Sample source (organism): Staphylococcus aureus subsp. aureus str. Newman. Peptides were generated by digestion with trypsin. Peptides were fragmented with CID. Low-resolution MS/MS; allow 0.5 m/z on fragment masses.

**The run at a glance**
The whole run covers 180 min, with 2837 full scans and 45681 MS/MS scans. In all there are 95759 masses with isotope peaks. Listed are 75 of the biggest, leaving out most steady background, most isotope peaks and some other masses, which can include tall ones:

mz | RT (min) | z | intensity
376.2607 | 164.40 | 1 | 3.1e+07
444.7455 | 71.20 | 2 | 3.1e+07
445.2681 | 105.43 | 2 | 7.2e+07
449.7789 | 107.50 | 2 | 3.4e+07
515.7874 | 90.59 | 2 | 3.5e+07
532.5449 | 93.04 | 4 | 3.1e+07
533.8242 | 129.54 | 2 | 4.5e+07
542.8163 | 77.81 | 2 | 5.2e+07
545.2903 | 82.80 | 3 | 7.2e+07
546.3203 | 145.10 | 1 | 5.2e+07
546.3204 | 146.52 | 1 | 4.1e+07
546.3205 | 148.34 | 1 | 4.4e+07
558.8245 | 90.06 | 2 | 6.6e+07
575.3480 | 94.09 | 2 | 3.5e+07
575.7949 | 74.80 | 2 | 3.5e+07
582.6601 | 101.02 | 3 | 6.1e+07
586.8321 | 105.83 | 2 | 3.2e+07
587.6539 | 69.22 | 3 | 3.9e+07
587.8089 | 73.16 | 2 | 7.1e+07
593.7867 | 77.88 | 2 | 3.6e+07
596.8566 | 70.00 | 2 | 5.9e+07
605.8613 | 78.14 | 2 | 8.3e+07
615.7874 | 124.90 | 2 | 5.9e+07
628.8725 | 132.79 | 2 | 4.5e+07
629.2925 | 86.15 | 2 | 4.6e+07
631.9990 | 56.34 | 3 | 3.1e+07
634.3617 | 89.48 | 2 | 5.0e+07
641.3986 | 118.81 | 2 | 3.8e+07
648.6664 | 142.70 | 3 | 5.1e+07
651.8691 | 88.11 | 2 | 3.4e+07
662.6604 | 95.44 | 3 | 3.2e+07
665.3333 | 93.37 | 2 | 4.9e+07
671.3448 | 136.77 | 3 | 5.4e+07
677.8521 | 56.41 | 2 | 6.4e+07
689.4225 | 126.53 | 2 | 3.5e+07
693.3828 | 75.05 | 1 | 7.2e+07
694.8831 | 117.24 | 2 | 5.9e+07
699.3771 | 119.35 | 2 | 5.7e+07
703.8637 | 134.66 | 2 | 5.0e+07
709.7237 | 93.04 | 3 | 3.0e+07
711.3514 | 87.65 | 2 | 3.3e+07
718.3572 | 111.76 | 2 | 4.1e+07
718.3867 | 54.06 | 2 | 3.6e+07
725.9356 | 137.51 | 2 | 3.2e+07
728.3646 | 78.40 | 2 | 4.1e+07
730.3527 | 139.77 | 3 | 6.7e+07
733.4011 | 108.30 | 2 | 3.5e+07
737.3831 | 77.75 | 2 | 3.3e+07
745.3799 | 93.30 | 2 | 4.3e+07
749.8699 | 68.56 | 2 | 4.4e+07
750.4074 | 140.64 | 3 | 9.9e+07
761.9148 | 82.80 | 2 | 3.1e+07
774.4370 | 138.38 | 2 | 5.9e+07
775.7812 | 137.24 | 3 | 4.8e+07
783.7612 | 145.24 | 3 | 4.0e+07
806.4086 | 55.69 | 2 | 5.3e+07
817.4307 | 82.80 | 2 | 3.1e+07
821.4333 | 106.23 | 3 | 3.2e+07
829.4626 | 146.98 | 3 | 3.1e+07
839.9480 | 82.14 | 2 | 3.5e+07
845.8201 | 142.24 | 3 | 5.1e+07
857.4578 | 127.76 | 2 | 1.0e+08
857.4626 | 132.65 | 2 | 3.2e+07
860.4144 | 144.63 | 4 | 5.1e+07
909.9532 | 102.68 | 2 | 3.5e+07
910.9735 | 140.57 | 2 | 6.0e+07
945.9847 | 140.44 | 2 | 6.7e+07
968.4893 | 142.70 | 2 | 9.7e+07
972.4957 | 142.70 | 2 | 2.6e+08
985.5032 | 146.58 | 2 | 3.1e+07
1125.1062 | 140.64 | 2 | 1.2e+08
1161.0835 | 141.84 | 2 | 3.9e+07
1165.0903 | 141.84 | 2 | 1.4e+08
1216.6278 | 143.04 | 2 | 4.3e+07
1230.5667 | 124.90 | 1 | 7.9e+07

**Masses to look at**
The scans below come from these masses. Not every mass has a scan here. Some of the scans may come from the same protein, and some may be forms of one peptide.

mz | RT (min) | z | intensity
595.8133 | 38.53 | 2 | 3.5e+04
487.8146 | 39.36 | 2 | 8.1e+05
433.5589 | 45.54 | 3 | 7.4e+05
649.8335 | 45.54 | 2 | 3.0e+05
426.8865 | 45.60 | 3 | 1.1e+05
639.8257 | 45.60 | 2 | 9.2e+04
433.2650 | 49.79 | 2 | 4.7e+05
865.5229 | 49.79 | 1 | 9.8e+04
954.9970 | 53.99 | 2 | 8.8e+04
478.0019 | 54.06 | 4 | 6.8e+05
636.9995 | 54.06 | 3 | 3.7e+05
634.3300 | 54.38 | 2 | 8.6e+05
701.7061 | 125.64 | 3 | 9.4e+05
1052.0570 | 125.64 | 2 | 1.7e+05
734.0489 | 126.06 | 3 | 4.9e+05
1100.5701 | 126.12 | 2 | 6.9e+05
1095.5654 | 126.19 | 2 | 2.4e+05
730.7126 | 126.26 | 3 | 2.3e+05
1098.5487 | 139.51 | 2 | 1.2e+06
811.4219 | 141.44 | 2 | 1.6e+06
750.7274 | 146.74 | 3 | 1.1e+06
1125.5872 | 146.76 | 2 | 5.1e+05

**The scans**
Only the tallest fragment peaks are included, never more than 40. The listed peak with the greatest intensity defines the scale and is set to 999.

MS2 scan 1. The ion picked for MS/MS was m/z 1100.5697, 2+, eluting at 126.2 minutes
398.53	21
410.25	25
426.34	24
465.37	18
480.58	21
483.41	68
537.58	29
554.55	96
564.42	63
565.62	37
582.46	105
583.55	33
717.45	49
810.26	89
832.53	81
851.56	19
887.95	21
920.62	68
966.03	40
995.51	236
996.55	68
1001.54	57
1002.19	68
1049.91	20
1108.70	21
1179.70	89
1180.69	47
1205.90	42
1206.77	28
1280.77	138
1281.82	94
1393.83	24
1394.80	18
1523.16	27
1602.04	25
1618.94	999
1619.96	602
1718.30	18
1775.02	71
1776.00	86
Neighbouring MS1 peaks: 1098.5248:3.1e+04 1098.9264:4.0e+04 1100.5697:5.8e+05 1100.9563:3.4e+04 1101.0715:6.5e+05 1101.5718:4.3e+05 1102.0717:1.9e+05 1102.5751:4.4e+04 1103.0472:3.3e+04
Assignment: VVAGVGVPQITAIYDC(cam)ATEAR(+10)
Confidence: 99%
Lower-ranked matches: n/a
Peak assignments:
398.53  a5
426.34  b5
465.37  b6-H2O
483.41  b6
554.55  a7
564.42  b7-H2O
582.46  b7
583.55  b7+i
717.45  y6
810.26  y14^2
832.53  y7
887.95  y16^2
920.62  b10
966.03  y18^2
995.51  y8
996.55  y8+i
1001.54  y19^2
1108.70  y9
1179.70  y10
1180.69  y10+i
1205.90  b13
1206.77  b13+i
1280.77  y11
1281.82  y11+i
1393.83  y12
1394.80  y12+i
1602.04  y14-NH3
1618.94  y14
1619.96  y14+i
1775.02  y16
1776.00  y16+i

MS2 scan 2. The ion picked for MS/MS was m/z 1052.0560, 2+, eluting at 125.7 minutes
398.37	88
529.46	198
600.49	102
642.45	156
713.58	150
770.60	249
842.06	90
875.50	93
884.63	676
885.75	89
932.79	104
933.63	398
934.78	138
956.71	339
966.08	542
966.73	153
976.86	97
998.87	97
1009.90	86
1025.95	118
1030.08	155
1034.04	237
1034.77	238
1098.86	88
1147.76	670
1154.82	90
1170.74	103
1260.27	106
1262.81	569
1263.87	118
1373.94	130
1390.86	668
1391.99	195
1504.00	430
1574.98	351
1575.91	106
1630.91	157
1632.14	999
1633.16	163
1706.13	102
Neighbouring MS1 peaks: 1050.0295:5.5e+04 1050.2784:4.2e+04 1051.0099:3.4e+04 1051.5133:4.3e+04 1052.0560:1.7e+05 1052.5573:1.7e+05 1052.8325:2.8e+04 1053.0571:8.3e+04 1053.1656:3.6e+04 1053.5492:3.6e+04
Assignment: TAYK(+8)GALQDTIYQLMGGVR(+10)
Confidence: 99%
Lower-ranked matches: n/a
Peak assignments:
398.37  y4
529.46  y5 or b5
600.49  b6
642.45  y6
713.58  b7
770.60  y7
884.63  y16^2
933.63  y8
934.78  y8+i
956.71  b9
966.08  y17^2
1147.76  y10
1170.74  b11
1262.81  y11
1263.87  y11+i
1390.86  y12
1391.99  y12+i
1504.00  y13
1574.98  y14
1575.91  y14+i
1632.14  y15
1633.16  y15+i
1706.13  b15

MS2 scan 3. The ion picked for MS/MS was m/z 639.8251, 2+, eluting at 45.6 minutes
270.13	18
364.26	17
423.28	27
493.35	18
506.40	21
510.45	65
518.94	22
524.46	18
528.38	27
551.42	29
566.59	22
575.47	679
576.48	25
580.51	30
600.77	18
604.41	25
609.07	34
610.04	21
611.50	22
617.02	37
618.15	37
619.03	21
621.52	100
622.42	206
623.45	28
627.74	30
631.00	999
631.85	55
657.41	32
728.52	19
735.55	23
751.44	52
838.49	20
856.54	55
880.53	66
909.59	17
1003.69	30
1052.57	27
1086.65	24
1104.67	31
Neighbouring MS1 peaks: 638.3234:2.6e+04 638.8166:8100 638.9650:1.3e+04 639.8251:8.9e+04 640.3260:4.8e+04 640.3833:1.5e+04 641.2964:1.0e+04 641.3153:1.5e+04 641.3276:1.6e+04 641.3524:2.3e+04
Assignment: ELREEAQFTR
Confidence: 99%
Lower-ranked matches: n/a
Peak assignments:
423.28  y3
510.45  b4-H2O
518.94  y8^2
528.38  b4
551.42  y4
575.47  y9^2
604.41  y5-H2O
622.42  y5
623.45  y5+i
631.00  prec-H2O^2
657.41  b5
728.52  b6
751.44  y6
838.49  b7-H2O
856.54  b7
880.53  y7
1003.69  b8
1086.65  b9-H2O
1104.67  b9

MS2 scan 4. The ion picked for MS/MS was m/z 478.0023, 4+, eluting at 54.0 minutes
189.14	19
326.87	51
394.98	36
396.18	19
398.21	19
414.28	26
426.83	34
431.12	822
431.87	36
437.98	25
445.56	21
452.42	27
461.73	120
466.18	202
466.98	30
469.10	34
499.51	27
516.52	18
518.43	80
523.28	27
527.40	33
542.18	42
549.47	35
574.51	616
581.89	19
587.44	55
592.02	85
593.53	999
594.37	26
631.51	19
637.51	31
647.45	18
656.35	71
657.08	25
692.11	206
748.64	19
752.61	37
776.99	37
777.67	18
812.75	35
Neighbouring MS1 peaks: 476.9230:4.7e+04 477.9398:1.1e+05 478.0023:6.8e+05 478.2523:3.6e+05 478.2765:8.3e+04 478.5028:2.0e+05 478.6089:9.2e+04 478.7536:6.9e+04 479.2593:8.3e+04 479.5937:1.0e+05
Assignment: MGPAGLAESHPHNIQITK(+8)
Confidence: 99%
Lower-ranked matches: n/a
Peak assignments:
414.28  b5
431.12  y7^2
461.73  y12^3
518.43  y14^3
527.40  b6
574.51  y16^3
592.02  y10^2
593.53  b12^2 or y17^3
656.35  y11^2
692.11  y12^2
776.99  y14^2

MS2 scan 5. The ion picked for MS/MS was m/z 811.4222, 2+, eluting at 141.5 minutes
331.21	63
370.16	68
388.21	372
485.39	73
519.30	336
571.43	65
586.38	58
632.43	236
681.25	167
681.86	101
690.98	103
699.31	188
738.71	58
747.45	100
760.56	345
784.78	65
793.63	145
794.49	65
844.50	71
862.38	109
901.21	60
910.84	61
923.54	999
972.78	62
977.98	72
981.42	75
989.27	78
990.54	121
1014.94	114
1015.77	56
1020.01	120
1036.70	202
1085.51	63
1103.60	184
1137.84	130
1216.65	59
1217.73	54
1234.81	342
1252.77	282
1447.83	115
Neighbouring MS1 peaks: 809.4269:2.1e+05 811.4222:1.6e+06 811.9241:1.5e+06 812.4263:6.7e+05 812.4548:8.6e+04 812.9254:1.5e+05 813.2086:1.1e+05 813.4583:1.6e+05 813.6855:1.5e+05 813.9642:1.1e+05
Assignment: GALQDTIYQLMGGVR
Confidence: 99%
Lower-ranked matches: n/a
Peak assignments:
331.21  y3
388.21  y4
485.39  b5
519.30  y5
586.38  b6
632.43  y6
681.25  b7-H2O
681.86  y12-H2O^2
690.98  y12^2
699.31  b7
738.71  y13-H2O^2
747.45  y13^2
760.56  y7
844.50  b8-H2O
862.38  b8
923.54  y8
990.54  b9
1036.70  y9
1085.51  b10-H2O
1103.60  b10
1137.84  y10
1216.65  b11-H2O
1234.81  b11
1252.77  y11
1447.83  b14

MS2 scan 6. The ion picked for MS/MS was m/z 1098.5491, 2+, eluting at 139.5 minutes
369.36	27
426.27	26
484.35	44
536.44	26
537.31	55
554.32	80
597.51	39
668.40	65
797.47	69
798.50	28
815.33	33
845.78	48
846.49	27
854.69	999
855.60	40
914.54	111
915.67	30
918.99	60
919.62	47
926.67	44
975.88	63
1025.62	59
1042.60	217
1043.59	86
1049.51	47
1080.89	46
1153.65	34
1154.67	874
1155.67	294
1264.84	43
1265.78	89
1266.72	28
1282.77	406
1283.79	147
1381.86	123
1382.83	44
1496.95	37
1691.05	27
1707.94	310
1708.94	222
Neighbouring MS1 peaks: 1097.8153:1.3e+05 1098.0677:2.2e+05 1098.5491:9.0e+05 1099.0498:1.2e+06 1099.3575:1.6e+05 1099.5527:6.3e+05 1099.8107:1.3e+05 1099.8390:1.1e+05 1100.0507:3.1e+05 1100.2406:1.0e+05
Assignment: VFLEPNDVQPMEEAIDALR(+10)
Confidence: 99%
Lower-ranked matches: n/a
Peak assignments:
369.36  y3
484.35  y4
597.51  y5
668.40  y6
815.33  b7
854.69  y15^2
914.54  b8
915.67  b8+i
918.99  y16^2
926.67  y8
1025.62  b9-NH3
1042.60  b9
1043.59  b9+i
1154.67  y10
1155.67  y10+i
1264.84  y11-H2O
1265.78  y11-NH3
1266.72  y11-NH3+i
1282.77  y11
1283.79  y11+i
1381.86  y12
1496.95  y13
1707.94  y15
1708.94  y15+i

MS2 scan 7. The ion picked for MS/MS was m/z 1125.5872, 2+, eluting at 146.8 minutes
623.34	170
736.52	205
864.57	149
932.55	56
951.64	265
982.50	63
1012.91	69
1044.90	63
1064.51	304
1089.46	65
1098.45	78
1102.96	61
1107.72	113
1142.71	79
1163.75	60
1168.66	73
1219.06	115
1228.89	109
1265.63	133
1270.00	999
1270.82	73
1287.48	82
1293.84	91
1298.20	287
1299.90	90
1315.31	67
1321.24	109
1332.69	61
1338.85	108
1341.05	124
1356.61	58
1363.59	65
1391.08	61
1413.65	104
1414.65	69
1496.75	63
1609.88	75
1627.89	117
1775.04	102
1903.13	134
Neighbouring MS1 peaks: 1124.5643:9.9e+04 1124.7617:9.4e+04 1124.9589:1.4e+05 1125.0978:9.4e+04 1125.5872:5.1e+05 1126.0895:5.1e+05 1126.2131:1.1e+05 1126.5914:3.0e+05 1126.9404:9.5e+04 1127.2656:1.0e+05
Assignment: NVIAALSDSESVLSQLFQYR(+10)
Confidence: 90%
Lower-ranked matches: n/a
Peak assignments:
623.34  y4
736.52  y5
864.57  y6
951.64  y7
982.50  b10-H2O
1064.51  y8
1163.75  y9
1168.66  b12-H2O
1299.90  b13
1496.75  b15-H2O
1609.88  b16-H2O
1627.89  b16
1775.04  b17
1903.13  b18

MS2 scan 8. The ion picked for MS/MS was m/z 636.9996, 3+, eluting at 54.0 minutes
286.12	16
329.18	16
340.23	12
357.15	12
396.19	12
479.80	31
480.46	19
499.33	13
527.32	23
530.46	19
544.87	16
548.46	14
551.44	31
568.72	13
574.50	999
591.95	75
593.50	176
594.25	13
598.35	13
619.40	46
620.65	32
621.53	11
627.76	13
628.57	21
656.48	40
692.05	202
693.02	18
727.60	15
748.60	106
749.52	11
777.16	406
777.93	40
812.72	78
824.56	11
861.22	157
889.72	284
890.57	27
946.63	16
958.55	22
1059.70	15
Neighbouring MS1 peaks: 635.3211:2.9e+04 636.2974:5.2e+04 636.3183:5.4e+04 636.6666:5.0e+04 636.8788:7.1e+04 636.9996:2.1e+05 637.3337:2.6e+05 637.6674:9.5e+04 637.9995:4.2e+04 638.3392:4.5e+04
The same neutral mass as scan 4, at another charge and at about the same time. The peaks in common include that scan's b6, y10^2, y11^2, y12^2, y14^2 and y16^3.
Assignment: MGPAGLAESHPHNIQITK(+8)
Confidence: 99%
Lower-ranked matches: n/a
Peak assignments:
479.80  y8^2
527.32  b6
574.50  y16^3
591.95  y10^2
593.50  b12^2 or y17^3
656.48  y11^2
692.05  y12^2
748.60  y13^2
777.16  y14^2
812.72  y15^2
861.22  y16^2
889.72  y17^2
958.55  y8

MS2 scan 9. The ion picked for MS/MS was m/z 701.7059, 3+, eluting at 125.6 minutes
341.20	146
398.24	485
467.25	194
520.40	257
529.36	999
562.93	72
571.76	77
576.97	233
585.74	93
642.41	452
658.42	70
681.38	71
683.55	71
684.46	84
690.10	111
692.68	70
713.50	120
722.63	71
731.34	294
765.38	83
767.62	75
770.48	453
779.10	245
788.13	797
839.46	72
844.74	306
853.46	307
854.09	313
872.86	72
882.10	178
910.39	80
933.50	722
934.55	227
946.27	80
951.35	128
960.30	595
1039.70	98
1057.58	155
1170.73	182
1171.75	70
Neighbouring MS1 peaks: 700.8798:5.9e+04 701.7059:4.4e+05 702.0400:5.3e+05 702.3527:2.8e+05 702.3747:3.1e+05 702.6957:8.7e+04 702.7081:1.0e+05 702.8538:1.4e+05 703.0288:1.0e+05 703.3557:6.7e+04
The same neutral mass as scan 2, at another charge and at about the same time. The peaks in common include that scan's b7, b11, y4, y6, y7 and y8.
Assignment: TAYK(+8)GALQDTIYQLMGGVR(+10)
Confidence: 99%
Lower-ranked matches: n/a
Peak assignments:
341.20  y3
398.24  y4
467.25  y8^2
520.40  b10-H2O^2
529.36  y5 or b5
576.97  b11-H2O^2
585.74  b11^2
642.41  y6
658.42  b12-H2O^2
713.50  b7
722.63  b13-H2O^2
731.34  b13^2
770.48  y7
779.10  b14-H2O^2 or y14-H2O^2
788.13  y14^2 or b14^2
844.74  b15-H2O^2
853.46  b15^2
882.10  b16^2
910.39  b17^2
933.50  y8
934.55  y8+i
960.30  b18^2
1057.58  b10
1170.73  b11
1171.75  b11+i

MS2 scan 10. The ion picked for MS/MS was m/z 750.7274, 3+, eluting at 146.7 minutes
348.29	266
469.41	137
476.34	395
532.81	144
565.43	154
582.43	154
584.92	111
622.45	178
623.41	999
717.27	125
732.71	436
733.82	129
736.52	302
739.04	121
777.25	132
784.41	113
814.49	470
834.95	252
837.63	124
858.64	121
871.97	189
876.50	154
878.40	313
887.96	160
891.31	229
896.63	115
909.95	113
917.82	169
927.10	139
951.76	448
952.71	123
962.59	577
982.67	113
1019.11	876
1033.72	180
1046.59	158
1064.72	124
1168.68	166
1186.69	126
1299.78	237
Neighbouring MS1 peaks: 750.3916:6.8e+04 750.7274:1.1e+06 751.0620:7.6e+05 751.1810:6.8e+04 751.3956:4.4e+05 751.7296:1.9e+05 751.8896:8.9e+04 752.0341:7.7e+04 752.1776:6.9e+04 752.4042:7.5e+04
Same neutral mass as scan 7, in a different charge state and at about the same time. The peaks in common include that scan's b13, y4, y5 and y8.
Assignment: NVIAALSDSESVLSQLFQYR(+10)
Confidence: 99%
Lower-ranked matches: n/a
Peak assignments:
348.29  y2
469.41  b5
476.34  y3
532.81  y8^2
565.43  b6-NH3
582.43  b6
584.92  b12-H2O^2
623.41  y4
736.52  y5
784.41  b8
814.49  b16^2
834.95  y14^2
887.96  b17^2
927.10  y16^2
951.76  y7 or b18^2
962.59  y17^2
1019.11  y18^2
1033.72  b19^2
1046.59  y8-H2O
1064.72  y8
1168.68  b12-H2O
1186.69  b12
1299.78  b13

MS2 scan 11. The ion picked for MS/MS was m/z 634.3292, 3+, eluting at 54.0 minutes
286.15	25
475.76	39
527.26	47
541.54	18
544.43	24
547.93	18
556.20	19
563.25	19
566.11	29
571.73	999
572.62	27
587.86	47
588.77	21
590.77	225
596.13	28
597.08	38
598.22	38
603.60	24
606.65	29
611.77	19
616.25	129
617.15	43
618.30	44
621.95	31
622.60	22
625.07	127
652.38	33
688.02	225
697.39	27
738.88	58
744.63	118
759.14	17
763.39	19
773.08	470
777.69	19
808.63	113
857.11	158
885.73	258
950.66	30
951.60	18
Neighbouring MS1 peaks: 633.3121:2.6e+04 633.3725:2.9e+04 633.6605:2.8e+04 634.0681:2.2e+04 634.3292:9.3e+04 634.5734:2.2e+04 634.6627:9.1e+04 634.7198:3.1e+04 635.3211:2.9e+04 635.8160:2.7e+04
Compared with scan 8, this peptide measures about 8.01 Da lighter. Shared peaks include scan 8's b6. Moved by the same mass, divided by the ion's charge: that scan's y8 to 950.66, y8^2 to 475.76, y10^2 to 587.86, y11^2 to 652.38, y12^2 to 688.02.
Assignment: MGPAGLAESHPHNIQITK
Confidence: 99%
Lower-ranked matches: n/a
Peak assignments:
286.15  b3
475.76  y8^2
527.26  b6
544.43  y9^2
571.73  y16^3
587.86  y10^2
590.77  y17^3
598.22  b7
652.38  y11^2
688.02  y12^2
744.63  y13^2
773.08  y14^2
808.63  y15^2
857.11  y16^2
885.73  y17^2
950.66  y8

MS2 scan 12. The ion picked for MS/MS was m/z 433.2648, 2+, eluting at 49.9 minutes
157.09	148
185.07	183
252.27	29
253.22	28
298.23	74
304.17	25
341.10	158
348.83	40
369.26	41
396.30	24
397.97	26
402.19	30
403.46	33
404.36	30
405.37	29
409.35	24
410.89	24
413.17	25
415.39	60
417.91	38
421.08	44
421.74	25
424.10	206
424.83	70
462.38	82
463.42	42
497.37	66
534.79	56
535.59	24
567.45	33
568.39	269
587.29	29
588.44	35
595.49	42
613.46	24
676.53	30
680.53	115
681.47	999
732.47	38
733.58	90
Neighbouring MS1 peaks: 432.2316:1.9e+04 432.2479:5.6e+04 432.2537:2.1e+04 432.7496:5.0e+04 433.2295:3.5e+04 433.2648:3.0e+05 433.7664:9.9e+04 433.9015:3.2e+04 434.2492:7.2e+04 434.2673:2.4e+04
Assignment: AIIADGGIK(+8)
Confidence: 95%
Lower-ranked matches: n/a
Peak assignments:
157.09  a2
185.07  b2
298.23  b3
341.10  y7^2
369.26  b4
424.10  prec-H2O^2
497.37  y5
568.39  y6
681.47  y7

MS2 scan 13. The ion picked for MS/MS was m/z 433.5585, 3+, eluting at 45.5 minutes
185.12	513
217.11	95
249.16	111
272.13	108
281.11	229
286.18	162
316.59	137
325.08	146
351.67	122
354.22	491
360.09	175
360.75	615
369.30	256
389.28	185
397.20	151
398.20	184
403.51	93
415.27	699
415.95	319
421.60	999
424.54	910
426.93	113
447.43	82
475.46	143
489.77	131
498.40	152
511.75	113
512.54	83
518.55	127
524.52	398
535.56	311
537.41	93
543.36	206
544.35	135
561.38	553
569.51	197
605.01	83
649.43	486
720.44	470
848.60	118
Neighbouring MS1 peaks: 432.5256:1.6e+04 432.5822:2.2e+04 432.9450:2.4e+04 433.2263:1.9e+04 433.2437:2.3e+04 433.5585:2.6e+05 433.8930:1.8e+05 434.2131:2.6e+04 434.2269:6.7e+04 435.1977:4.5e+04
Assignment: ELR(+10)EEAQFTR(+10)
Confidence: 99%
Lower-ranked matches: n/a
Peak assignments:
185.12  y1
217.11  y3^2
286.18  y2
316.59  y5^2
360.75  b6-H2O^2
498.40  b8-H2O^2
543.36  y4-H2O
561.38  y4

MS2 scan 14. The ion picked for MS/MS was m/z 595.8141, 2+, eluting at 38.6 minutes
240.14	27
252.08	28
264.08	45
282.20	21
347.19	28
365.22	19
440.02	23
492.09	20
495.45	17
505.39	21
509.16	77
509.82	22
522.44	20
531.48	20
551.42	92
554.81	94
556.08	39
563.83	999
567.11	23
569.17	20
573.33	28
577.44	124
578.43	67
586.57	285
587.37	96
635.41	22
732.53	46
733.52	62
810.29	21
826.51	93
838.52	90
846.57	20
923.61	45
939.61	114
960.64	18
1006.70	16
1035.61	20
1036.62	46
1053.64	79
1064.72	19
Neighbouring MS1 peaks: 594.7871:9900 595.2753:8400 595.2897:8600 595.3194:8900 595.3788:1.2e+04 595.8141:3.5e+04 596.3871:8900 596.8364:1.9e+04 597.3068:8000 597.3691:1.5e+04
Assignment: HNIGNC(cam)NILK(+8)
Confidence: 99%
Lower-ranked matches: n/a
Peak assignments:
252.08  b2
347.19  b3-H2O
365.22  b3
495.45  y4
586.57  prec-H2O^2
810.29  b7
826.51  y7
923.61  b8
939.61  y8
1035.61  y9-H2O
1053.64  y9

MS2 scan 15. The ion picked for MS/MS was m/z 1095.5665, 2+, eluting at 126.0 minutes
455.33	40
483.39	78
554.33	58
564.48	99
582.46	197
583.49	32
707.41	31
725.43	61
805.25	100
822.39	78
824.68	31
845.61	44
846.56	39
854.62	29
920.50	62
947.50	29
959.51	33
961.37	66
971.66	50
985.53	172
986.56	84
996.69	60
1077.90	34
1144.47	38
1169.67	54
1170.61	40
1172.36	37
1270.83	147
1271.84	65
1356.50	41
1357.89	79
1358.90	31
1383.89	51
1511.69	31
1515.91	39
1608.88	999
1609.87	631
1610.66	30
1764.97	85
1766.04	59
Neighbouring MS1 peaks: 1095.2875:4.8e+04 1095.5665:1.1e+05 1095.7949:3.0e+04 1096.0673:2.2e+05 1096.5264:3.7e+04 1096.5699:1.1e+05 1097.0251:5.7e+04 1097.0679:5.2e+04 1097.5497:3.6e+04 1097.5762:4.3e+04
Compared with scan 1, the neutral mass is about 10.01 Da lighter. The peaks in common include that scan's b6 and b7. Moved by the same mass: scan 1's y6 to 707.41, y7 to 822.39, y8 to 985.53, y10 to 1169.67, y11 to 1270.83.
Assignment: VVAGVGVPQITAIYDC(cam)ATEAR
Confidence: 99%
Lower-ranked matches: n/a
Peak assignments:
455.33  a6
483.39  b6
554.33  a7
564.48  b7-H2O
582.46  b7
583.49  b7+i
707.41  y6
805.25  y14^2
822.39  y7
845.61  y15-H2O^2
854.62  y15^2
985.53  y8
986.56  y8+i
996.69  y19^2
1169.67  y10
1170.61  y10+i
1270.83  y11
1271.84  y11+i
1383.89  y12
1511.69  y13
1608.88  y14
1609.87  y14+i
1764.97  y16
1766.04  y16+i

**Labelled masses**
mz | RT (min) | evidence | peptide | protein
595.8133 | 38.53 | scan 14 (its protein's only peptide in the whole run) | HNIGNC(cam)NILK(+8) | Histidine phosphatase family protein (A0A0H3K7P2) (rests on one peptide)
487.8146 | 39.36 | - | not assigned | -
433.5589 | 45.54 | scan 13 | ELR(+10)EEAQFTR(+10) | guaB
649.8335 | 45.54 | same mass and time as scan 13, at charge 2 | ELR(+10)EEAQFTR(+10) | guaB
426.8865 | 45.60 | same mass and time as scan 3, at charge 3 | ELREEAQFTR | guaB
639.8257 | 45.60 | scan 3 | ELREEAQFTR | guaB
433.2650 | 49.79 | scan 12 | AIIADGGIK(+8) | guaB
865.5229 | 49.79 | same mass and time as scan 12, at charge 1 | AIIADGGIK(+8) | guaB
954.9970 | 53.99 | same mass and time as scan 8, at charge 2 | MGPAGLAESHPHNIQITK(+8) | guaB
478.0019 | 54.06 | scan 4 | MGPAGLAESHPHNIQITK(+8) | guaB
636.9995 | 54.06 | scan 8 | MGPAGLAESHPHNIQITK(+8) | guaB
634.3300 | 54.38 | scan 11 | MGPAGLAESHPHNIQITK | guaB
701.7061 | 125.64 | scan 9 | TAYK(+8)GALQDTIYQLMGGVR(+10) | guaB
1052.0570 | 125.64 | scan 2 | TAYK(+8)GALQDTIYQLMGGVR(+10) | guaB
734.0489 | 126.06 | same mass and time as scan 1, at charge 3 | VVAGVGVPQITAIYDC(cam)ATEAR(+10) | guaB
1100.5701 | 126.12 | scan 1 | VVAGVGVPQITAIYDC(cam)ATEAR(+10) | guaB
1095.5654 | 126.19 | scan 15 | VVAGVGVPQITAIYDC(cam)ATEAR | guaB
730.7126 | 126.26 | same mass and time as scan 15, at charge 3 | VVAGVGVPQITAIYDC(cam)ATEAR | guaB
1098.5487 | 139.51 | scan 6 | VFLEPNDVQPMEEAIDALR(+10) | Gluconeogenesis factor (A0A0H3KBJ9)
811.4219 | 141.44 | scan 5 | GALQDTIYQLMGGVR | guaB
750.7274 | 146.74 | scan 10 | NVIAALSDSESVLSQLFQYR(+10) | Gluconeogenesis factor (A0A0H3KBJ9)
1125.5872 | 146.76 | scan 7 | NVIAALSDSESVLSQLFQYR(+10) | Gluconeogenesis factor (A0A0H3KBJ9)

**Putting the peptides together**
- Scans 1, 2, 3, 4, 5, 8, 9, 11, 12, 13 and 15: 6 peptides of Inosine-5'-monophosphate dehydrogenase (guaB, P65169). These scans cover residues 311-331, 336-344, 423-441 and 454-481 of its 488 residues.
- Scans 6, 7 and 10: 2 peptides of Gluconeogenesis factor (NWMN_0734, A0A0H3KBJ9). These scans cover residues 59-78 and 157-175 of its 331 residues.